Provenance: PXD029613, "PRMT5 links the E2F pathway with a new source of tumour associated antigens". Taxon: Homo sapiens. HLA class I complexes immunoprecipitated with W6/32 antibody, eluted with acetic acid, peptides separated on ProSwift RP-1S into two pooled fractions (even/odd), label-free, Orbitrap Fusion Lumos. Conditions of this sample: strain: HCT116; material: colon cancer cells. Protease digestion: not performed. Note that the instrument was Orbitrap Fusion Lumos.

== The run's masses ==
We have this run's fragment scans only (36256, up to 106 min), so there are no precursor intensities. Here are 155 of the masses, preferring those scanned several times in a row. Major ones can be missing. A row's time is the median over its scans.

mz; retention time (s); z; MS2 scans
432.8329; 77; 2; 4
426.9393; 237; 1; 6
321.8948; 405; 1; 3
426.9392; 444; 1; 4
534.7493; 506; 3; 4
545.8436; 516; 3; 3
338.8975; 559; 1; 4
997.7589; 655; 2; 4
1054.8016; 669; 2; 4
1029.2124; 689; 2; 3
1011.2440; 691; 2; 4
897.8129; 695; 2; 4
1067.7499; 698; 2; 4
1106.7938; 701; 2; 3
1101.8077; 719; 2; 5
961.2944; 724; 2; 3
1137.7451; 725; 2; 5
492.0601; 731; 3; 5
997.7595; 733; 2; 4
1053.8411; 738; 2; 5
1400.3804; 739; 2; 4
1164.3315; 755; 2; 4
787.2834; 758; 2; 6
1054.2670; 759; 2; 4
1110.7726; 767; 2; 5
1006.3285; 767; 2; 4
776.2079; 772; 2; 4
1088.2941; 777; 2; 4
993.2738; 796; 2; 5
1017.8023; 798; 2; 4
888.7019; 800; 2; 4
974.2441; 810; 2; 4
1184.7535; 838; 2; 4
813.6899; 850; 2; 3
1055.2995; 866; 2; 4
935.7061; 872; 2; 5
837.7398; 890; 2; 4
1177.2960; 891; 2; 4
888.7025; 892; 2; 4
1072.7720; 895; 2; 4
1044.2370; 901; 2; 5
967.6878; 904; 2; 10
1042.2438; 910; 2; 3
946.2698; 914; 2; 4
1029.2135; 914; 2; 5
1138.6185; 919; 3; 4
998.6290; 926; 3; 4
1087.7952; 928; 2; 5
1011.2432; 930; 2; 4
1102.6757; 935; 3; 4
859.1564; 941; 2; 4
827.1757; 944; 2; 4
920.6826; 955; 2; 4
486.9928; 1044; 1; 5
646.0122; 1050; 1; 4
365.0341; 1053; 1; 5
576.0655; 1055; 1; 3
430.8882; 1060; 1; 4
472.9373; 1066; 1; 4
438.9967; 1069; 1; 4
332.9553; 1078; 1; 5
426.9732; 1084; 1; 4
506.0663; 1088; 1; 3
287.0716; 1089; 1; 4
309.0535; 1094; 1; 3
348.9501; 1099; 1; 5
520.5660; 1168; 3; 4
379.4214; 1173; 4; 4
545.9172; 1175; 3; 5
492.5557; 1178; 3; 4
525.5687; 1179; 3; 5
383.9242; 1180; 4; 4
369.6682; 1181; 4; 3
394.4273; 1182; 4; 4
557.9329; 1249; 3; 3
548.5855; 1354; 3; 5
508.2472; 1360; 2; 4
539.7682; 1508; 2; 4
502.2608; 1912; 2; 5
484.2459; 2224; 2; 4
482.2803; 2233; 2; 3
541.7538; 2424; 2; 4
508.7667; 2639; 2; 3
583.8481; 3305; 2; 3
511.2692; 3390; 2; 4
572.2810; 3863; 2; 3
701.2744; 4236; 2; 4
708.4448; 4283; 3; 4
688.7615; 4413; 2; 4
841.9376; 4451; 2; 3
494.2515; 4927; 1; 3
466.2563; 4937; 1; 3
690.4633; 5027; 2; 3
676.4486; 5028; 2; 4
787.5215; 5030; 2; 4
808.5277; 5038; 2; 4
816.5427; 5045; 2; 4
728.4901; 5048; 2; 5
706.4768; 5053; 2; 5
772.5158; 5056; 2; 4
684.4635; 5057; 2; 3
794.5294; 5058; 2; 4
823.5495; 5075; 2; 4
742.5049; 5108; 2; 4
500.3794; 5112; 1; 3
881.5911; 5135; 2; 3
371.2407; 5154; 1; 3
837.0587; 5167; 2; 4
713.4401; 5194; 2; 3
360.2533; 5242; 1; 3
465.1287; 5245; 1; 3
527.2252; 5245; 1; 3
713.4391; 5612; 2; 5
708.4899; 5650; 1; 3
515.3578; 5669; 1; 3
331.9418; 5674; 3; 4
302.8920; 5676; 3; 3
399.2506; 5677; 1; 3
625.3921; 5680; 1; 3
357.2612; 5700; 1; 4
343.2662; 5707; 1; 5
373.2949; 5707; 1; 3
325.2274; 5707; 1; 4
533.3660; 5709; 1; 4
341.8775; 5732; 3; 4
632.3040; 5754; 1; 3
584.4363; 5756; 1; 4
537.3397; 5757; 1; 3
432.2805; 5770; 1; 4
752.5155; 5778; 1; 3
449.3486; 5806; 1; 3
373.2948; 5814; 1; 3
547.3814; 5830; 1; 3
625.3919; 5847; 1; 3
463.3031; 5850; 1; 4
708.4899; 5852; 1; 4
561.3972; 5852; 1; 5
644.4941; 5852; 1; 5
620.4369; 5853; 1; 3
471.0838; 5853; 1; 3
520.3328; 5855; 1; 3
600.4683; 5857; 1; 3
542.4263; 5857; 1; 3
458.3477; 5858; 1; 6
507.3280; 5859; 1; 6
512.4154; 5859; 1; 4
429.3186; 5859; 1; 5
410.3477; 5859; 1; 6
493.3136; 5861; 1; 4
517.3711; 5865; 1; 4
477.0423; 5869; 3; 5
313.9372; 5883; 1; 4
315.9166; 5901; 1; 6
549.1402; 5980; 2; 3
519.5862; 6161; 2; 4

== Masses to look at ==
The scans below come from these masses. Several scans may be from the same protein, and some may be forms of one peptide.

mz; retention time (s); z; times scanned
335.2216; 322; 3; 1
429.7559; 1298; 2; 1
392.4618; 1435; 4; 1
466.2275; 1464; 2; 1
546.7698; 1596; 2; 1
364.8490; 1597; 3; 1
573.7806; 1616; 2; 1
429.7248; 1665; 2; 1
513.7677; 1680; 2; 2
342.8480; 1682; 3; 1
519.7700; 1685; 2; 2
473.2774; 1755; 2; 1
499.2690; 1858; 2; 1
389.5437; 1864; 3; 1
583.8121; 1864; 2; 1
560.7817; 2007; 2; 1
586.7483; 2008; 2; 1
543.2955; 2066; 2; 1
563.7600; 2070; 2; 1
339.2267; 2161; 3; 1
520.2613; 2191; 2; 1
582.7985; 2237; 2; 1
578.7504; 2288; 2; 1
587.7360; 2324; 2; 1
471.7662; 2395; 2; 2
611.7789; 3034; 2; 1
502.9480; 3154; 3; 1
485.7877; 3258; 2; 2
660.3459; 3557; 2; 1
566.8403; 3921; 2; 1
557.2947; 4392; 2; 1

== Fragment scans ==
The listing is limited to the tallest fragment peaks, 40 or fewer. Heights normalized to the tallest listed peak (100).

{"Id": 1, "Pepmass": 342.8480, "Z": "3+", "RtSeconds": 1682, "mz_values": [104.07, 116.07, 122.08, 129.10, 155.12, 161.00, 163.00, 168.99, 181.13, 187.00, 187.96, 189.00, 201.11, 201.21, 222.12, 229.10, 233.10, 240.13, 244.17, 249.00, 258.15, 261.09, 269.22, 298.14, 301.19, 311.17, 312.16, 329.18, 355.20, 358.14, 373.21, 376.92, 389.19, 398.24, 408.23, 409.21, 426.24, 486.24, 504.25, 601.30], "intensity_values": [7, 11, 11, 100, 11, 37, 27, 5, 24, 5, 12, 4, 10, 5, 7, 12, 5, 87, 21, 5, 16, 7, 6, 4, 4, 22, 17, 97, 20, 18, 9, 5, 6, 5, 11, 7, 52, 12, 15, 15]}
Fragment assignments: y1 (116.07); y2 (244.17); y3 (373.21); y4 (504.25); y5 (601.30); b2 (258.15); b3 (329.18); b4 (426.24); y3-18 (355.20); y4-18 (486.24); b2-18 (240.13); b3-18 (311.17); b3-17 (312.16); b4-18 (408.23); b4-17 (409.21); a3 (301.19); a4 (398.24); int. PM-28 (201.11); int. PM (229.10); int. ME-28 (233.10); int. ME (261.09); int. EAP (298.14); int. PME (358.14); int. MEK (389.19)
Proposed peptides: {"KEAPPMEKP": "99%"}
From: Small ribosomal subunit protein uS19 (RPS15, P62841)

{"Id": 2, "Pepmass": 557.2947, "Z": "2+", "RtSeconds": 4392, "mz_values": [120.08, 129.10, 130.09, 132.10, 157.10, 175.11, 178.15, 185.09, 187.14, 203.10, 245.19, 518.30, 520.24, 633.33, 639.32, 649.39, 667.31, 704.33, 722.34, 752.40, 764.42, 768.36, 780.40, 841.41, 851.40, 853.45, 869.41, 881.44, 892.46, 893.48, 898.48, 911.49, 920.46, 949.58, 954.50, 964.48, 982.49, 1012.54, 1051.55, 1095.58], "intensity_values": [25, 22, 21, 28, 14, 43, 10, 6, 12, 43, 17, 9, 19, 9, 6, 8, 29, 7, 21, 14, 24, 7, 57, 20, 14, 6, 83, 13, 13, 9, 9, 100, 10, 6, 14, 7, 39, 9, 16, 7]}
Fragment assignments: y1 (132.10); y2 (245.19); y5 (649.39); y6 (764.42); y7 (911.49); y8 (1012.54); b2 (203.10); b6 (722.34); b7 (869.41); b8 (982.49); y7-18 (893.48); b2-18 (185.09); b6-18 (704.33); b7-18 (851.40); b8-18 (964.48); a2 (175.11); a7 (841.41); a8 (954.50); int. KEFL (518.30); int. FDKE (520.24); imm(F) (120.08)
Proposed peptides: {"TTFDKEFLL": "99%"}
From: RNA helicase aquarius (AQR, O60306)

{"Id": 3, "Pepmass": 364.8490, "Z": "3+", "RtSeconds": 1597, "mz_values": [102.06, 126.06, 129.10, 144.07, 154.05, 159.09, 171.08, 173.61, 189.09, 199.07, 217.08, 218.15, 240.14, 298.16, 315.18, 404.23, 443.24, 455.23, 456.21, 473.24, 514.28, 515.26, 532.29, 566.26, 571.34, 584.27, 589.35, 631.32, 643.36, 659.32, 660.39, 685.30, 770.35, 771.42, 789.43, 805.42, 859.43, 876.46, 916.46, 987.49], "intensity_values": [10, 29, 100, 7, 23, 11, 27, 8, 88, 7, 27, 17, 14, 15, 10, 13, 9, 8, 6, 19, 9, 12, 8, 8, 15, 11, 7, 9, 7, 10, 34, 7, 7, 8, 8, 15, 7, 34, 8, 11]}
Fragment assignments: y2 (218.15); y3 (404.23); y4 (532.29); y5 (660.39); y6 (789.43); y7 (876.46); b2 (217.08); y4-18 (514.28); y4-17 (515.26); y5-17 (643.36); y6-18 (771.42); y7-17 (859.43); y8-18 (987.49); b2-18 (199.07); a2 (189.09); int. WK (315.18); int. KQW (443.24); int. SEKQ (473.24); int. KQWK (571.34); imm(E) (102.06); imm(W) (159.09)
Proposed peptides: {"SESEKQWKA": "99%"}
From: CDKN2AIP N-terminal-like protein (CDKN2AIPNL, Q96HQ2)

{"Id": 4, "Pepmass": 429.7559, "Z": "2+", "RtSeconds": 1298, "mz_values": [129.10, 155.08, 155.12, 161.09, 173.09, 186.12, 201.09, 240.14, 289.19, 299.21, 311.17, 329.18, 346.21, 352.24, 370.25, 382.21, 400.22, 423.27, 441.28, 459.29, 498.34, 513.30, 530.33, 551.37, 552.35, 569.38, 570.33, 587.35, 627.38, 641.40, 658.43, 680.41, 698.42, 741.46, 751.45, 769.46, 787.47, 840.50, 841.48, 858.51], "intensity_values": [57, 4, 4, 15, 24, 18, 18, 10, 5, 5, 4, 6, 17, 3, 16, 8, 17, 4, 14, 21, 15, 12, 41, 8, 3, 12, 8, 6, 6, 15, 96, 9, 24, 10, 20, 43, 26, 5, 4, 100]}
Fragment assignments: y2 (161.09); y3 (289.19); y4 (346.21); y5 (459.29); y6 (530.33); y7 (658.43); y8 (787.47); b2 (201.09); b3 (329.18); b4 (400.22); b5 (513.30); b6 (570.33); b7 (698.42); b8 (769.46); y7-17 (641.40); b3-18 (311.17); b4-18 (382.21); b7-18 (680.41); b8-18 (751.45); a2 (173.09); a8 (741.46); precursor (858.51); int. GK (186.12); int. LGK (299.21); int. KALG (370.25)
Proposed peptides: {"AEKALGKAA": "99%"}
From: Replication termination factor 2 (RTF2, Q9BY42)

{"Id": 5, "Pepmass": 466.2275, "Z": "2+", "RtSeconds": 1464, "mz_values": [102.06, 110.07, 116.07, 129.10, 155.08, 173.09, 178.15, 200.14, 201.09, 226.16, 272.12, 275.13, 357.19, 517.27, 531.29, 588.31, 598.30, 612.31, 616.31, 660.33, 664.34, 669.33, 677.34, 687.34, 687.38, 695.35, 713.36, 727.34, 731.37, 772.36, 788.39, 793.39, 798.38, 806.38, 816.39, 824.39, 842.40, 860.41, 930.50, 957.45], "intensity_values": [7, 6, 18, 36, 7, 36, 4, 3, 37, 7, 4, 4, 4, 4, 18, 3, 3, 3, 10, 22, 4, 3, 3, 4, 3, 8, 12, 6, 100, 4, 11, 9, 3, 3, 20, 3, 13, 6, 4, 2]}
Fragment assignments: y1 (116.07); y5 (531.29); y6 (660.33); y7 (731.37); y8 (860.41); b2 (201.09); b3 (272.12); b8 (816.39); y7-18 (713.36); y8-18 (842.40); b8-18 (798.38); a2 (173.09); a8 (788.39); int. EAR (357.19); imm(E) (102.06)
Proposed peptides: {"AEAEARSTP": "99%"}
From: SCAN domain-containing protein 1 (SCAND1, P57086)

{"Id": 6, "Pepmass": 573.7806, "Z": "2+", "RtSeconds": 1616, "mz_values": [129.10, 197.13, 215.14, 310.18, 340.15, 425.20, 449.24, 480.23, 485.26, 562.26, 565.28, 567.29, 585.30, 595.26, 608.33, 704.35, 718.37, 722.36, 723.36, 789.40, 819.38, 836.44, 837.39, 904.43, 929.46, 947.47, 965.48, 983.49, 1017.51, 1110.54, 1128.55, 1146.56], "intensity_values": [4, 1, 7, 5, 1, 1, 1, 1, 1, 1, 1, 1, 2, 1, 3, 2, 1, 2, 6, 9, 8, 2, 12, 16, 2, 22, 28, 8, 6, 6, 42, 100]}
Fragment assignments: y2 (310.18); y3 (425.20); y4 (562.26); y5 (718.37); y6 (789.40); y7 (904.43); y8 (1017.51); b5 (585.30); b6 (722.36); b7 (837.39); b8 (965.48); b3-18 (340.15); b5-18 (567.29); b6-18 (704.35); b7-18 (819.38); b8-18 (947.47); a2 (215.14); precursor (1146.56); int. DARH (480.23)
Proposed peptides: {"ELDARHDKY": "99%"}
From: Translin-associated protein X (TSNAX, Q99598)

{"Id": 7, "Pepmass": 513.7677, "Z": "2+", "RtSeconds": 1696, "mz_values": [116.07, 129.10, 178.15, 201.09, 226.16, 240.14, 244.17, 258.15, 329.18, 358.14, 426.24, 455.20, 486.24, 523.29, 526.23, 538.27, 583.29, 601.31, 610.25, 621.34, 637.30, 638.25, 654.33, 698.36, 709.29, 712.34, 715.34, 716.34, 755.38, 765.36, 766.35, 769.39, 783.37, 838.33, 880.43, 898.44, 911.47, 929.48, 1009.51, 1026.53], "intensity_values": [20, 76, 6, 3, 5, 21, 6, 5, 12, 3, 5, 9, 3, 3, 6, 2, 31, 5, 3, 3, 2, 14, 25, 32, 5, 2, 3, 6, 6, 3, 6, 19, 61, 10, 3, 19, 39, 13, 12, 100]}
Same neutral mass as scan 1, at another charge and at about the same time. The peaks in common include that scan's b2, b3, b4, y1, y2 and y5.
Fragment assignments: y1 (116.07); y2 (244.17); y5 (601.31); y6 (698.36); y7 (769.39); y8 (898.44); b2 (258.15); b3 (329.18); b4 (426.24); b5 (523.29); b6 (654.33); b7 (783.37); b8 (911.47); y2-18 (226.16); y4-18 (486.24); y5-18 (583.29); y8-18 (880.43); b2-18 (240.14); b6-17 (637.30); b7-18 (765.36); b7-17 (766.35); a7 (755.38); precursor (1026.53); int. EA (201.09); int. PME (358.14); int. PPME (455.20)
Proposed peptides: {"KEAPPMEKP": "99%"}
From: Small ribosomal subunit protein uS19 (RPS15, P62841)

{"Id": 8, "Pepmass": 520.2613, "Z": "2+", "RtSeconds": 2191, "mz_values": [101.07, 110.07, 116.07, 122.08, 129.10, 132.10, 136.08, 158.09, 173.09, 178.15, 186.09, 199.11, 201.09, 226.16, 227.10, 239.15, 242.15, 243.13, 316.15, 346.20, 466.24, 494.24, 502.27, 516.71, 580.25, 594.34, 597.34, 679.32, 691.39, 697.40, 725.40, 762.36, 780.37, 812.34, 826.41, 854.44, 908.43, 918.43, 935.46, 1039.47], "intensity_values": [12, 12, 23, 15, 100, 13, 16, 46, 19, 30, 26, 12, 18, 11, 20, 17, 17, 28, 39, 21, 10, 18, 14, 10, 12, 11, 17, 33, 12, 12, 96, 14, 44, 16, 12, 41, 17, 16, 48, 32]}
Fragment assignments: y1 (132.10); y5 (597.34); y6 (725.40); y7 (854.44); b2 (186.09); b5 (580.25); b6 (679.32); b7 (780.37); b8 (908.43); y2-18 (242.15); y2-17 (243.13); b7-18 (762.36); a2 (158.09); int. AE-28 (173.09); int. AE (201.09); int. QHVT (466.24); int. EQHV (494.24); imm(Q) (101.07); imm(H) (110.07)
Proposed peptides: {"NAEQHVTQL": "99%"}
From: Inner centromere protein (INCENP, Q9NQS7)

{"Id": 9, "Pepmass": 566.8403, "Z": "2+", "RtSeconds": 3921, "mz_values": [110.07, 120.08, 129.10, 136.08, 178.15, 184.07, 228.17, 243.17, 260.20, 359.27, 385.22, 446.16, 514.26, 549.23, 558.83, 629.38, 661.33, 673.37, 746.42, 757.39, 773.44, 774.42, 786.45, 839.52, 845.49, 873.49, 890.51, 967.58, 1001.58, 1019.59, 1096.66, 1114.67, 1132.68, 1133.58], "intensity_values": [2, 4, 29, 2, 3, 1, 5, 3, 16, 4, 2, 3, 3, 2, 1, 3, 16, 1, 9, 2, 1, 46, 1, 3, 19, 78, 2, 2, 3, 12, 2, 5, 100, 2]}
Fragment assignments: y2 (260.20); y3 (359.27); b3 (385.22); b4 (514.26); b5 (661.33); b6 (774.42); b7 (873.49); b8 (1001.58); y2-17 (243.17); b6-17 (757.39); a6 (746.42); a7 (845.49); precursor (1132.68); int. VK (228.17); imm(F) (120.08)
Proposed peptides: {"RIDEFIVKL": "60%", "LRDEFLVKI": "30%"}

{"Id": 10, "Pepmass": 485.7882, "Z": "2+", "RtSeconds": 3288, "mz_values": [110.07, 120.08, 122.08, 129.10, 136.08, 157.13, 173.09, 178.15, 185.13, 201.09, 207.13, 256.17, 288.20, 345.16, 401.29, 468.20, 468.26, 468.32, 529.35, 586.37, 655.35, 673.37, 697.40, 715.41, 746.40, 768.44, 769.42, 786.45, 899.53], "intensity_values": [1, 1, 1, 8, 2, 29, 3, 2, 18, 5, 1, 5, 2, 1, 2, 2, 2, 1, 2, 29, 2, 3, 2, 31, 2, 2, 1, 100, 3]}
Fragment assignments: y2 (288.20); y3 (401.29); y4 (529.35); y5 (586.37); y6 (715.41); y7 (786.45); y8 (899.53); b2 (185.13); b3 (256.17); y6-18 (697.40); y7-18 (768.44); y7-17 (769.42); a2 (157.13); int. AE-28 (173.09); int. AE (201.09)
Proposed peptides: {"ALAEGQLRL": "99%"}
From: Lysophosphatidylcholine acyltransferase 1 (LPCAT1, Q8NF37)

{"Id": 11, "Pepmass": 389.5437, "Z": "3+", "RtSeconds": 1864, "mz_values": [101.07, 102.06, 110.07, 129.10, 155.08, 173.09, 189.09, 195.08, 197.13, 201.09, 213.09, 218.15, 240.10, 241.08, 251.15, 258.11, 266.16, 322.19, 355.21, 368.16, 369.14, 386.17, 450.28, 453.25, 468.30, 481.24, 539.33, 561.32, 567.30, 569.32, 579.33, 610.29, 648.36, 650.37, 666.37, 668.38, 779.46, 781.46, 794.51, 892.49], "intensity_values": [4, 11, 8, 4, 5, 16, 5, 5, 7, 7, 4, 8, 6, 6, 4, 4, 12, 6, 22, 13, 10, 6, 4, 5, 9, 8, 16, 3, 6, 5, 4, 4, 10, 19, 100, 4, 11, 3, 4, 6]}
Fragment assignments: y2 (218.15); y3 (355.21); y4 (468.30); y5 (539.33); y6 (668.38); y7 (781.46); b2 (258.11); b3 (386.17); y4-18 (450.28); y6-18 (650.37); y8-17 (892.49); b2-18 (240.10); b2-17 (241.08); b3-18 (368.16); b3-17 (369.14); b4-18 (481.24); b5-18 (610.29); a1 (101.07); int. AIH (322.19); imm(E) (102.06); imm(H) (110.07)
Proposed peptides: {"QEQIEAIHKA": "99%"}
From: Splicing factor 3A subunit 1 (SF3A1, Q15459)

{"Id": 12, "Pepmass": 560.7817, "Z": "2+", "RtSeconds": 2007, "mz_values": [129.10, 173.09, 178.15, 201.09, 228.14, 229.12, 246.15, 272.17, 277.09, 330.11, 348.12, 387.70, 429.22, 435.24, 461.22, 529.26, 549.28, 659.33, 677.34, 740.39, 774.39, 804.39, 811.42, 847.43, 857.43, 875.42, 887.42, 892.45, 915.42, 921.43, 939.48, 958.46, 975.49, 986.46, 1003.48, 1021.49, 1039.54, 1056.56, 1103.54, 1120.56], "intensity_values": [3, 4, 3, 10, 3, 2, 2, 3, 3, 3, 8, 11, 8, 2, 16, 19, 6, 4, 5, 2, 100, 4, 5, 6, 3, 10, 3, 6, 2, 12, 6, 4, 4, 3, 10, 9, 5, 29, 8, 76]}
Fragment assignments: y2 (246.15); b6 (804.39); b7 (875.42); b8 (1003.48); y2-18 (228.14); y2-17 (229.12); b6-64 (740.39); b7-64 (811.42); b8-64 (939.48); b8-17 (986.46); a7 (847.43); a8 (975.49); precursor (1120.56)
Proposed peptides: {"REKM[Oxidation]GWAQV": "90%"}
From: Zinc finger CCHC domain-containing protein 3 (ZCCHC3, Q9NUD5)
Probable second peptide in the scan: AEM[Oxidation]PQNYRP, 2+, precursor 561.26. Ions: b2 (201.09); y2 (272.17); b3 (348.12); y3 (435.24); y4 (549.28); y5 (677.34); y6 (774.39); y7 (921.43)

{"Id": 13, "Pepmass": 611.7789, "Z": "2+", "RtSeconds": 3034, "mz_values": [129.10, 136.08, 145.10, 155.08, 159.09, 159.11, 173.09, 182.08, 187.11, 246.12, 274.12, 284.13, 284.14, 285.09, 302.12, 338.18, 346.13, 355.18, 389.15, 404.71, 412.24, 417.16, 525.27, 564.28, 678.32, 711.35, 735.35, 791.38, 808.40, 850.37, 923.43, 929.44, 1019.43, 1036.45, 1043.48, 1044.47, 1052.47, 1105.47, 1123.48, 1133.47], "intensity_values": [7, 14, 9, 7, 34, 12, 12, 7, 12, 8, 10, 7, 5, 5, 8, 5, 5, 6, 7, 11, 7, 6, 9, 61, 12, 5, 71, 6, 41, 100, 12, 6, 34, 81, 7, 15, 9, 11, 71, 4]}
Fragment assignments: y1 (182.08); y2 (338.18); y4 (564.28); y5 (678.32); y6 (735.35); y7 (850.37); y8 (1036.45); y9 (1123.48); b2 (187.11); y8-17 (1019.43); y9-18 (1105.47); b3-18 (355.18); a2 (159.11); int. SW-28 (246.12); int. SW (274.12); int. WD (302.12); int. SWD (389.15); imm(Y) (136.08); imm(W) (159.09)
Proposed peptides: {"VSWDGNPERY": "99%"}
From: Myelin protein zero-like protein 2 (MPZL2, O60487)

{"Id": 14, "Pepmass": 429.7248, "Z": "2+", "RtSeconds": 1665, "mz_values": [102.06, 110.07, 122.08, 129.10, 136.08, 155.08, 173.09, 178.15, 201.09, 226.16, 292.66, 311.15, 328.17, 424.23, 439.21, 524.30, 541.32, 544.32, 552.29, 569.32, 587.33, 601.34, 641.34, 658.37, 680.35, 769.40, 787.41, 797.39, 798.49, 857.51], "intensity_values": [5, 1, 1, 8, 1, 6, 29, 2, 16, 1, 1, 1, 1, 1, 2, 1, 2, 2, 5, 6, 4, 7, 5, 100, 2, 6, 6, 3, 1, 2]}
Fragment assignments: y5 (544.32); y6 (601.34); y7 (658.37); y8 (787.41); b2 (201.09); b7 (641.34); b8 (769.40); y6-17^2+ (292.66); a2 (173.09); int. GGGR (328.17); imm(E) (102.06)
Proposed peptides: {"AEGGGRLQA": "99%"}
From: Protein KIBRA (WWC1, Q8IX03)

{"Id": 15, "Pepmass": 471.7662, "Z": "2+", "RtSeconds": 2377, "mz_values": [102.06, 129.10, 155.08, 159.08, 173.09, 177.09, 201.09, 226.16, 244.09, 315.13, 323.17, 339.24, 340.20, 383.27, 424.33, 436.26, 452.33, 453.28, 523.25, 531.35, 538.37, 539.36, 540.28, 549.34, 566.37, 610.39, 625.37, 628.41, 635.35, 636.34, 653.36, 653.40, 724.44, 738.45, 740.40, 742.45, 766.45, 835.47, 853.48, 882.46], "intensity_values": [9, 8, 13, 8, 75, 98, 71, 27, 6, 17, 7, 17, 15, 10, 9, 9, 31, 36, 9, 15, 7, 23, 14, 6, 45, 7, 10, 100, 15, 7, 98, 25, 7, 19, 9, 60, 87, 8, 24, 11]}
Fragment assignments: y2 (177.09); y5 (531.35); y6 (628.41); y7 (742.45); b2 (201.09); b3 (315.13); b5 (540.28); b6 (653.36); b7 (766.45); b8 (853.48); y2-18 (159.08); y6-18 (610.39); y7-18 (724.44); b5-17 (523.25); b6-18 (635.35); b6-17 (636.34); b8-18 (835.47); a2 (173.09); a6 (625.37); a7 (738.45); int. PK (226.16); int. EN (244.09); int. PKL (339.24); int. NPK (340.20); int. PKLI (452.33); int. NPKL (453.28); int. PKLIS (539.36); imm(E) (102.06)
Proposed peptides: {"AENPKLISA": "99%"}
From: Putative ATP-dependent RNA helicase DHX57 (DHX57, Q6P158)

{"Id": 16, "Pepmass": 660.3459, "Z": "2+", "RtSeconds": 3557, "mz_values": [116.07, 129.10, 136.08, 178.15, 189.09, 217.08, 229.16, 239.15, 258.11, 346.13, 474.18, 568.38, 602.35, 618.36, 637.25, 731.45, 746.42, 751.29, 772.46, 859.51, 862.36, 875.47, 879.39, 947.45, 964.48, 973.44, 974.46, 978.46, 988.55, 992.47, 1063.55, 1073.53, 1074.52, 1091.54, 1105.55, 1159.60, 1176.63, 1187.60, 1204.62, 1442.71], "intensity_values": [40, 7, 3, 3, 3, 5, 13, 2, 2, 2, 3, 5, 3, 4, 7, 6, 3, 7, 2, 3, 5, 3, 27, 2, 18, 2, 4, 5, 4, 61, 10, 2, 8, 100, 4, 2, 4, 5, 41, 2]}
Fragment assignments: y1 (116.07); y2 (229.16); b2 (217.08); b3 (346.13); b4 (474.18); b5 (637.25); b6 (751.29); b7 (879.39); b8 (992.47); b9 (1091.54); b10 (1204.62); b7-17 (862.36); b8-18 (974.46); b9-18 (1073.53); b9-17 (1074.52); b10-17 (1187.60); a2 (189.09); a8 (964.48); a9 (1063.55); a10 (1176.63); int. EQ (258.11); imm(Y) (136.08)
Proposed peptides: {"SEEQYNKIVIP": "99%"}
From: Exosome RNA helicase MTR4 (MTREX, P42285)

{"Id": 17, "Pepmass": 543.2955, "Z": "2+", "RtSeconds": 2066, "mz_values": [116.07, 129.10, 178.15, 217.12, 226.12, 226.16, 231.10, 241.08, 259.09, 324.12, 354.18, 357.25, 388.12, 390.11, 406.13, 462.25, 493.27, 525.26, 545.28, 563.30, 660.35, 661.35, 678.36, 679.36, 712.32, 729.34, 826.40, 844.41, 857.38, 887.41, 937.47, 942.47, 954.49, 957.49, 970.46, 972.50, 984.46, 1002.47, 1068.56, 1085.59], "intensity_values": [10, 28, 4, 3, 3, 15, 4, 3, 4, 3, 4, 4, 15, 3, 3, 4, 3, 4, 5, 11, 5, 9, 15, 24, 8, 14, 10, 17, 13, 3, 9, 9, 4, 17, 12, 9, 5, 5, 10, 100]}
Fragment assignments: y3 (357.25); y7 (844.41); y8 (957.49); b6 (729.34); b7 (826.40); b8 (954.49); b6-17 (712.32); b8-17 (937.47); precursor (1085.59)
Proposed peptides: {"KLDEENPKI": "99%"}
From: AT-rich interactive domain-containing protein 4A (ARID4A, P29374)

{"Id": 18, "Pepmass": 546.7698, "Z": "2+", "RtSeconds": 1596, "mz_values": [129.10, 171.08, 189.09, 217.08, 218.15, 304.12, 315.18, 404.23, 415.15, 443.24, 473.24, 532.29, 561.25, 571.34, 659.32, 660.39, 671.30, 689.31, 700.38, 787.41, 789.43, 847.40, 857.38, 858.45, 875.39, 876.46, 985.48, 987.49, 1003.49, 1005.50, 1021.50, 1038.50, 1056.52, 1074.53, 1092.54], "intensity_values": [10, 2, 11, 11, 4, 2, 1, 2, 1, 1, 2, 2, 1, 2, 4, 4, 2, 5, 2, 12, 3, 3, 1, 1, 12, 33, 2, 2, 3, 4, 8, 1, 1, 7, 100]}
Same neutral mass as scan 3, in a different charge state and at about the same time. Recurring here: that scan's b2, y2, y3, y4, y5, y6 and y7.
Fragment assignments: y2 (218.15); y3 (404.23); y4 (532.29); y5 (660.39); y6 (789.43); y7 (876.46); y8 (1005.50); b2 (217.08); b3 (304.12); b5 (561.25); b6 (689.31); b7 (875.39); b8 (1003.49); y7-18 (858.45); y8-18 (987.49); b4-18 (415.15); b6-18 (671.30); b7-18 (857.38); b8-18 (985.48); a2 (189.09); a7 (847.40); precursor (1092.54); int. WK (315.18); int. KQW (443.24); int. SEKQ (473.24); int. KQWK (571.34)
Proposed peptides: {"SESEKQWKA": "99%"}
From: CDKN2AIP N-terminal-like protein (CDKN2AIPNL, Q96HQ2)

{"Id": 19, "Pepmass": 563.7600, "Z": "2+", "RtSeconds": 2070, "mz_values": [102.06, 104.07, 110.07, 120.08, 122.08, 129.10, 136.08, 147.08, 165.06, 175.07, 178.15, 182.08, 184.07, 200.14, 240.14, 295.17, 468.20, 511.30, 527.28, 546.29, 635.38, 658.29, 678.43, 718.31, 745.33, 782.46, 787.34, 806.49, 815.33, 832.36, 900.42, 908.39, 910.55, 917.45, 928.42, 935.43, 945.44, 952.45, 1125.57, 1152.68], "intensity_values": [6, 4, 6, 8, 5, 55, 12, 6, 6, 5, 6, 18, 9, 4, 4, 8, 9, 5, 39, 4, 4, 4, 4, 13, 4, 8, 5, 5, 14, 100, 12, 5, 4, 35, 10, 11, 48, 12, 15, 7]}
Fragment assignments: y1 (182.08); y2 (295.17); y8 (952.45); b2 (175.07); b7 (718.31); b8 (832.36); b9 (945.44); y8-17 (935.43); b8-17 (815.33); b9-17 (928.42); a2 (147.08); a9 (917.45); imm(Y) (136.08)
Proposed peptides: {"SSDSRNANLY": "90%"}
From: Exocyst complex component 5 (EXOC5, O00471)

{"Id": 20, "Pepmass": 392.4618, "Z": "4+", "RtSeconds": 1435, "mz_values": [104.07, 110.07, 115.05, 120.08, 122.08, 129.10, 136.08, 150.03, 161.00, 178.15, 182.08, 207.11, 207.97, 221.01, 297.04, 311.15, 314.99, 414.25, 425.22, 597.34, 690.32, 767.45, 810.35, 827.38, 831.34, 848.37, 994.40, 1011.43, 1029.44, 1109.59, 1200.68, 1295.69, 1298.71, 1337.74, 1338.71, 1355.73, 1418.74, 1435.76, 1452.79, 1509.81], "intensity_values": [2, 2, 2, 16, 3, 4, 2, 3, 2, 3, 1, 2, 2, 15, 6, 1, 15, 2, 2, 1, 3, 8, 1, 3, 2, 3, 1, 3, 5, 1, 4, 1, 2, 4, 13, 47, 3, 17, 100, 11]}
Fragment assignments: y3 (425.22); y10 (1298.71); y11 (1355.73); y12 (1452.79); y13 (1509.81); b2 (115.05); y11-17 (1338.71); y12-17 (1435.76); imm(Y) (136.08)
Proposed peptides: {"GGPGARARYQKSYR": "90%"}
From: Small ribosomal subunit protein uS9 (RPS16, P62249)

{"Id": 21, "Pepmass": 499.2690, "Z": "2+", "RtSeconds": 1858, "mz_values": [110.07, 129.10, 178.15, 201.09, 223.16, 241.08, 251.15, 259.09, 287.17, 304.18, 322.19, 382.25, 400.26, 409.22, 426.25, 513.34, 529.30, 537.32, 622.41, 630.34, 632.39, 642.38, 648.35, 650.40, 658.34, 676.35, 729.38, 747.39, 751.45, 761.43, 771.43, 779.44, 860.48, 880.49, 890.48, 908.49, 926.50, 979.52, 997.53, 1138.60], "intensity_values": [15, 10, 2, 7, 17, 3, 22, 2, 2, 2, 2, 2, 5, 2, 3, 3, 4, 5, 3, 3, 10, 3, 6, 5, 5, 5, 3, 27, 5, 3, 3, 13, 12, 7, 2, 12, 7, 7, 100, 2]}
Fragment assignments: y6 (676.35); y7 (747.39); y8 (860.48); b2 (251.15); b3 (322.19); b4 (409.22); b5 (537.32); b6 (650.40); b7 (779.44); b8 (908.49); y2-18 (201.09); y6-18 (658.34); y7-18 (729.38); b3-18 (304.18); b6-18 (632.39); b7-18 (761.43); b8-18 (890.48); a2 (223.16); a6 (622.41); a7 (751.45); a8 (880.49); precursor (997.53); int. EE-18 (241.08); int. EE (259.09); int. ASK (287.17); int. LASK (400.26); imm(H) (110.07)
Proposed peptides: {"HLASKIEEA": "99%"}
From: Cyclin-L2 (CCNL2, Q96S94)

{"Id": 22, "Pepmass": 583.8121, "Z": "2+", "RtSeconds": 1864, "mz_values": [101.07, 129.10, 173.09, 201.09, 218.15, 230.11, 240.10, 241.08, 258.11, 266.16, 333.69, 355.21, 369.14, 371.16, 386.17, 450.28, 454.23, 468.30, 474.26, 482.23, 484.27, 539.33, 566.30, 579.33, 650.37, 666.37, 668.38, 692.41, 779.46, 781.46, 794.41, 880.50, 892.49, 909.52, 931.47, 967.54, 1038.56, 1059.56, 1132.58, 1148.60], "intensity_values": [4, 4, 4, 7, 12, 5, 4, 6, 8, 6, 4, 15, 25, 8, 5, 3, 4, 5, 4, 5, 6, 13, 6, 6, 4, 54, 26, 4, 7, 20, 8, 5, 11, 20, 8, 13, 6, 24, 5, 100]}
Same neutral mass as scan 11, at another charge and at about the same time. The peaks in common include scan 11's b2, b3, y2, y3, y4, y5, y6 and y7.
Fragment assignments: y2 (218.15); y3 (355.21); y4 (468.30); y5 (539.33); y6 (668.38); y7 (781.46); y8 (909.52); y9 (1038.56); b2 (258.11); b3 (386.17); y4-18 (450.28); y6-18 (650.37); y8-17 (892.49); b2-18 (240.10); b2-17 (241.08); b3-17 (369.14); b4-17 (482.23); b7-18 (794.41); b8-18 (931.47); b9-18 (1059.56); a1 (101.07); a2 (230.11); int. HK (266.16)
Proposed peptides: {"QEQIEAIHKA": "99%"}
From: Splicing factor 3A subunit 1 (SF3A1, Q15459)
Probable second peptide in the scan: AESTLPGRHTV, 2+, precursor 584.31. Ions: b2 (201.09); y6 (666.37); y7 (779.46); y8 (880.50); y9 (967.54)

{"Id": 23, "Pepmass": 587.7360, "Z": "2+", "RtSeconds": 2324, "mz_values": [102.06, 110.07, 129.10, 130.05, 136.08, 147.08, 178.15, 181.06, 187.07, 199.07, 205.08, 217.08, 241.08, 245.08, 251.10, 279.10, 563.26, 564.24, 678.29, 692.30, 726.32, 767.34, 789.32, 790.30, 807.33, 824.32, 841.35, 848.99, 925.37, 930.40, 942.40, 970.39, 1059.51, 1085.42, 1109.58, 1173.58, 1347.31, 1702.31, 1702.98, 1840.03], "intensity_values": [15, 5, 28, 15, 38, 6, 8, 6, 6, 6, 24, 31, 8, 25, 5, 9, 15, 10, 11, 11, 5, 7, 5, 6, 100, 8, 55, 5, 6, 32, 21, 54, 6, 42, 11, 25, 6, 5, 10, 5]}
Fragment assignments: y2 (205.08); y6 (767.34); y7 (930.40); b2 (245.08); b4 (564.24); b5 (692.30); b6 (807.33); b7 (970.39); b8 (1085.42); y2-18 (187.07); b6-18 (789.32); b6-17 (790.30); a2 (217.08); a7 (942.40); int. DY-28 (251.10); int. DY (279.10); int. YRQD (563.26); imm(E) (102.06); imm(Y) (136.08)
Proposed peptides: {"DEYRQDYDA": "99%"}
From: Nuclear cap-binding protein subunit 2 (NCBP2, P52298)

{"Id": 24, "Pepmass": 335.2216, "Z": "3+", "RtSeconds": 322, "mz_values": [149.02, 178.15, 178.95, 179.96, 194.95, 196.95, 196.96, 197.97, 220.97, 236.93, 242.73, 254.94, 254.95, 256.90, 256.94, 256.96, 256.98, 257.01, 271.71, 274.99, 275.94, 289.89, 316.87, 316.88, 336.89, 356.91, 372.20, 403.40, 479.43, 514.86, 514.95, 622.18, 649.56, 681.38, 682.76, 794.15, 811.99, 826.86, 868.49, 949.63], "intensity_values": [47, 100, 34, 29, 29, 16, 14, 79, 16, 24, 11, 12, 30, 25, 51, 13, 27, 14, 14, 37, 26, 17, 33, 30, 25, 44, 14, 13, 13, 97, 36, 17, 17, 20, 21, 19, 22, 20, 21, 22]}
Fragment assignments: no assignments
Proposed peptides: no peptide assigned

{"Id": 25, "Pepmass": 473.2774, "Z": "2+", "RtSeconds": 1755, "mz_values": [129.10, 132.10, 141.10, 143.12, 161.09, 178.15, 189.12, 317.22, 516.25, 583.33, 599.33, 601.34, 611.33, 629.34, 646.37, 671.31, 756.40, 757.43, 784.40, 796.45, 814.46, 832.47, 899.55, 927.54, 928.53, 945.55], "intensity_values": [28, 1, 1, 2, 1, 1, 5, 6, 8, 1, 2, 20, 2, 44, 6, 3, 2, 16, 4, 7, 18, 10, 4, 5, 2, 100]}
Fragment assignments: y1 (132.10); y2 (189.12); y3 (317.22); b5 (516.25); b6 (629.34); b7 (757.43); b8 (814.46); b6-18 (611.33); b8-18 (796.45); a6 (601.34); precursor (945.55)
Proposed peptides: {"SRQGSIKGL": "99%"}
From: 28S rRNA (cytosine-C(5))-methyltransferase (NSUN5, Q96P11)

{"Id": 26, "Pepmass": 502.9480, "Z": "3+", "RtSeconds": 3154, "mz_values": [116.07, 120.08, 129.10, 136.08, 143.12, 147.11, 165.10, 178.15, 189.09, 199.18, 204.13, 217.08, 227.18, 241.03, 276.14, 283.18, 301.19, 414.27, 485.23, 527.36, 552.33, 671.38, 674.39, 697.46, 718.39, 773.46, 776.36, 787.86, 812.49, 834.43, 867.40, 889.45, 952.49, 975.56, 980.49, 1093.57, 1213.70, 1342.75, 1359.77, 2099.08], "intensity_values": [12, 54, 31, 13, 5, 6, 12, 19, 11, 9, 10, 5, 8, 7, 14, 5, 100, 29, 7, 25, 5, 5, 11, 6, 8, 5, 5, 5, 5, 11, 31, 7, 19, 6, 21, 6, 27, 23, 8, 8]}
Fragment assignments: y1 (147.11); y2 (204.13); y3 (301.19); y4 (414.27); y5 (527.36); y7 (697.46); y8 (812.49); y9 (975.56); y10^2+ (552.33); y12 (1359.77); b2 (276.14); b7 (867.40); b8 (980.49); b9 (1093.57); y1-18 (129.10); y3-18 (283.18); y11-18 (1213.70); y12-17 (1342.75); y12-18^2+ (671.38); a8 (952.49); int. II-28 (199.18); int. II (227.18); imm(F) (120.08); imm(Y) (136.08)
Proposed peptides: {"FQQKYDGIILPGK": "99%"}
From: Large ribosomal subunit protein uL5 (RPL11, P62913)

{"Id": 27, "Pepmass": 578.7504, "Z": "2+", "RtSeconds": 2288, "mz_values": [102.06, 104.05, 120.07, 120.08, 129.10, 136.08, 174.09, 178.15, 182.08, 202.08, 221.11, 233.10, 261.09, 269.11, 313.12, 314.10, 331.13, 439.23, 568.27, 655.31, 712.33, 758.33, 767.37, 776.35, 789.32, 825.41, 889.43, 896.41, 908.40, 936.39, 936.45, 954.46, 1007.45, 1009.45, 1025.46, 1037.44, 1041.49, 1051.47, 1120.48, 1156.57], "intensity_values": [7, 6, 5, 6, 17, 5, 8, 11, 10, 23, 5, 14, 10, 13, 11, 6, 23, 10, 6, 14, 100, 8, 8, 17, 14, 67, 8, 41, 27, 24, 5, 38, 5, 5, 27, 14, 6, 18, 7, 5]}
Fragment assignments: y1 (120.07); y2 (221.11); y6 (767.37); y7 (896.41); y8 (1025.46); b2 (261.09); b6 (789.32); b7 (936.39); b8 (1037.44); y1-18 (102.06); y8-18 (1007.45); a2 (233.10); a7 (908.40); a8 (1009.45); imm(M) (104.05); imm(F) (120.08)
Proposed peptides: {"MEEERNFTT": "99%"}
From: Heat shock 70 kDa protein 4 (HSPA4, P34932)
Probable second peptide in the scan: NSELGSETRY, 2+, precursor 578.27. Ions: y1 (182.08); b2 (202.08); b3 (331.13); y3 (439.23); y4 (568.27); y5 (655.31); y6 (712.33); y7 (825.41); y8 (954.46); y9 (1041.49)

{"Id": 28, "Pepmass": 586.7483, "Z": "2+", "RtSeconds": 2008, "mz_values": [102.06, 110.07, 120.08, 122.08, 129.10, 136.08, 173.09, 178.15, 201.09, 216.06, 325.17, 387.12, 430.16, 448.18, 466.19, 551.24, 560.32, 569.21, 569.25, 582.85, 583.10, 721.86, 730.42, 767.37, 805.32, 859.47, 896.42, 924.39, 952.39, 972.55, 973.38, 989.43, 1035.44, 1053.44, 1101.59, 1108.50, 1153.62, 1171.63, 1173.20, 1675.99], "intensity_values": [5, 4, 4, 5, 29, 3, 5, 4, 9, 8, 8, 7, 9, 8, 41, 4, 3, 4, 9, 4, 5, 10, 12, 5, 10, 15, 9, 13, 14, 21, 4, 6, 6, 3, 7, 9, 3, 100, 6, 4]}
Against scan 27, the neutral mass is about 16.00 Da heavier. Recurring here: scan 27's y6 and y7. Shifted by that mass: that scan's b6 to 805.32, b7 to 952.39, b8 to 1053.44.
Fragment assignments: y6 (767.37); y7 (896.42); b6 (805.32); b7 (952.39); b8 (1053.44); y1-18 (102.06); b8-64 (989.43); a7 (924.39); imm(F) (120.08)
Proposed peptides: {"M[Oxidation]EEERNFTT": "90%"}
From: Heat shock 70 kDa protein 4 (HSPA4, P34932)

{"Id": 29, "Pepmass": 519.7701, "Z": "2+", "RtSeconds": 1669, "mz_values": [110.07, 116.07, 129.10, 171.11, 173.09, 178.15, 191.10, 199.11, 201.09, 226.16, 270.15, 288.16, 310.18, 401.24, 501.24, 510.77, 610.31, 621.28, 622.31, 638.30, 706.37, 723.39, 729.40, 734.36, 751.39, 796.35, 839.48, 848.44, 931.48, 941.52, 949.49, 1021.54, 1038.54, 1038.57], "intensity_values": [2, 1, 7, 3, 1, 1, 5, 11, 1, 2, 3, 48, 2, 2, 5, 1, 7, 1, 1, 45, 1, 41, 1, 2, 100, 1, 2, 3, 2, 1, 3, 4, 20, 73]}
Fragment assignments: y2 (191.10); y3 (288.16); y4 (401.24); b4 (501.24); b5 (638.30); b6 (751.39); b7 (848.44); b8 (949.49); y2-18 (173.09); y3-18 (270.15); b5-17 (621.28); b6-17 (734.36); b8-18 (931.48); a5 (610.31); a6 (723.39); precursor-18^2+ (510.77); precursor (1038.54); int. PT-28 (171.11); int. PT (199.11); imm(H) (110.07)
Proposed peptides: {"RESQHIPTA": "99%"}
From: KN motif and ankyrin repeat domain-containing protein 2 (KANK2, Q63ZY3)

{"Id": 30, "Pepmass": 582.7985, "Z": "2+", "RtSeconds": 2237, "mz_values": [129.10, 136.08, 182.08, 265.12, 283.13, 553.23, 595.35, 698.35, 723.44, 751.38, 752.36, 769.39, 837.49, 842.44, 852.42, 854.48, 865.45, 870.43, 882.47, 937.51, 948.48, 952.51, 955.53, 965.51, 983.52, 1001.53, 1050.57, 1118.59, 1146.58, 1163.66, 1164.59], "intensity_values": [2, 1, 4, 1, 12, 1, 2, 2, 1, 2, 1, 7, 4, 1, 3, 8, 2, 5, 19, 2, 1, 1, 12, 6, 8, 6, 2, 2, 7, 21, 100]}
Fragment assignments: y1 (182.08); y2 (283.13); y5 (595.35); y6 (723.44); y7 (837.49); y8 (952.51); b6 (698.35); b7 (769.39); b8 (882.47); b9 (983.52); y2-18 (265.12); b5-17 (553.23); b7-18 (751.38); b7-17 (752.36); b8-17 (865.45); b9-18 (965.51); a8 (854.48); a9 (955.53); precursor (1164.59); imm(Y) (136.08)
Proposed peptides: {"[Gln->pyro-Glu]-QTDNKKAITY": "99%"}
From: Tetratricopeptide repeat protein 19, mitochondrial (TTC19, Q6DKK2)

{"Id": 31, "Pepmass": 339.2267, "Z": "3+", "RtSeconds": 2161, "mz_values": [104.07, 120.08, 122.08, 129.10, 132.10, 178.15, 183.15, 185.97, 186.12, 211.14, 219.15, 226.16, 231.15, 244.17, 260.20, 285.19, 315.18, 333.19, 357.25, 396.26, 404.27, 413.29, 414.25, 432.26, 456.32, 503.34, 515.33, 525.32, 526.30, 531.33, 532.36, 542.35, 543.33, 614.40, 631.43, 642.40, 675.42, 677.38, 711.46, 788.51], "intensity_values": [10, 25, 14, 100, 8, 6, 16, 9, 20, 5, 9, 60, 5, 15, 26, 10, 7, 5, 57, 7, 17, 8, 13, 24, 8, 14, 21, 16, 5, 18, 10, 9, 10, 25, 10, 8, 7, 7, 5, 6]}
Fragment assignments: y1 (132.10); y2 (260.20); y3 (357.25); y4 (456.32); y7 (788.51); b3 (285.19); b4 (413.29); b2-17 (211.14); b4-17 (396.26); b5-18 (542.35); b5-17 (543.33); b6-17 (642.40); int. GKF (333.19); int. VGKF (432.26); imm(F) (120.08)
Proposed peptides: {"KVGKFVPKI": "99%"}
From: Protein FAM83H (FAM83H, Q6ZRV2)

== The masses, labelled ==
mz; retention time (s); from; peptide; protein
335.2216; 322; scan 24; not assigned; -
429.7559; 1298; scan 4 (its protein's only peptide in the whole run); AEKALGKAA; RTF2 (rests on one peptide)
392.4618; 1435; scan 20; GGPGARARYQKSYR; RPS16
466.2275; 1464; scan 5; AEAEARSTP; SCAND1
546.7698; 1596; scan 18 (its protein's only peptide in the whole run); SESEKQWKA; CDKN2AIPNL (rests on one peptide)
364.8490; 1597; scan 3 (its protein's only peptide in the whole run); SESEKQWKA; CDKN2AIPNL (rests on one peptide)
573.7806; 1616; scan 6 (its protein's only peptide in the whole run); ELDARHDKY; TSNAX (rests on one peptide)
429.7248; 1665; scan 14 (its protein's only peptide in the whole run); AEGGGRLQA; WWC1 (rests on one peptide)
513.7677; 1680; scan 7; KEAPPMEKP; RPS15
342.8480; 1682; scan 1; KEAPPMEKP; RPS15
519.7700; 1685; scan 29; RESQHIPTA; KANK2
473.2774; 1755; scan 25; SRQGSIKGL; NSUN5
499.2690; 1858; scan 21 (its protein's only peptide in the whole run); HLASKIEEA; CCNL2 (rests on one peptide)
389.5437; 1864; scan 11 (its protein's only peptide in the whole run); QEQIEAIHKA; SF3A1 (rests on one peptide)
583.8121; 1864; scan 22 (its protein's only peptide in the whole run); QEQIEAIHKA; SF3A1 (rests on one peptide)
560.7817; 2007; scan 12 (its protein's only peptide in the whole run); REKM[Oxidation]GWAQV; ZCCHC3 (rests on one peptide)
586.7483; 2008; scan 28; M[Oxidation]EEERNFTT; HSPA4
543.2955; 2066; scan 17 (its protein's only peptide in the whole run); KLDEENPKI; ARID4A (rests on one peptide)
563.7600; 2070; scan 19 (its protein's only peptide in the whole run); SSDSRNANLY; EXOC5 (rests on one peptide)
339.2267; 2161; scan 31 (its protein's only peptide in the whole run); KVGKFVPKI; FAM83H (rests on one peptide)
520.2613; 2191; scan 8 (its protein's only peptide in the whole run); NAEQHVTQL; INCENP (rests on one peptide)
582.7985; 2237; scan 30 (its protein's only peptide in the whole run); [Gln->pyro-Glu]-QTDNKKAITY; TTC19 (rests on one peptide)
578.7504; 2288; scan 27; MEEERNFTT; HSPA4
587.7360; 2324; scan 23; DEYRQDYDA; NCBP2
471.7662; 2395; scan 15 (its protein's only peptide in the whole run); AENPKLISA; DHX57 (rests on one peptide)
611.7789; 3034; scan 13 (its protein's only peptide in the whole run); VSWDGNPERY; MPZL2 (rests on one peptide)
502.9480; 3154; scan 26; FQQKYDGIILPGK; RPL11
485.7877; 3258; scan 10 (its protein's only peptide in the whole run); ALAEGQLRL; LPCAT1 (rests on one peptide)
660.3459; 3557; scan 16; SEEQYNKIVIP; MTREX
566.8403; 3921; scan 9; RIDEFIVKL (uncertain); -
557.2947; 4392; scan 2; TTFDKEFLL; AQR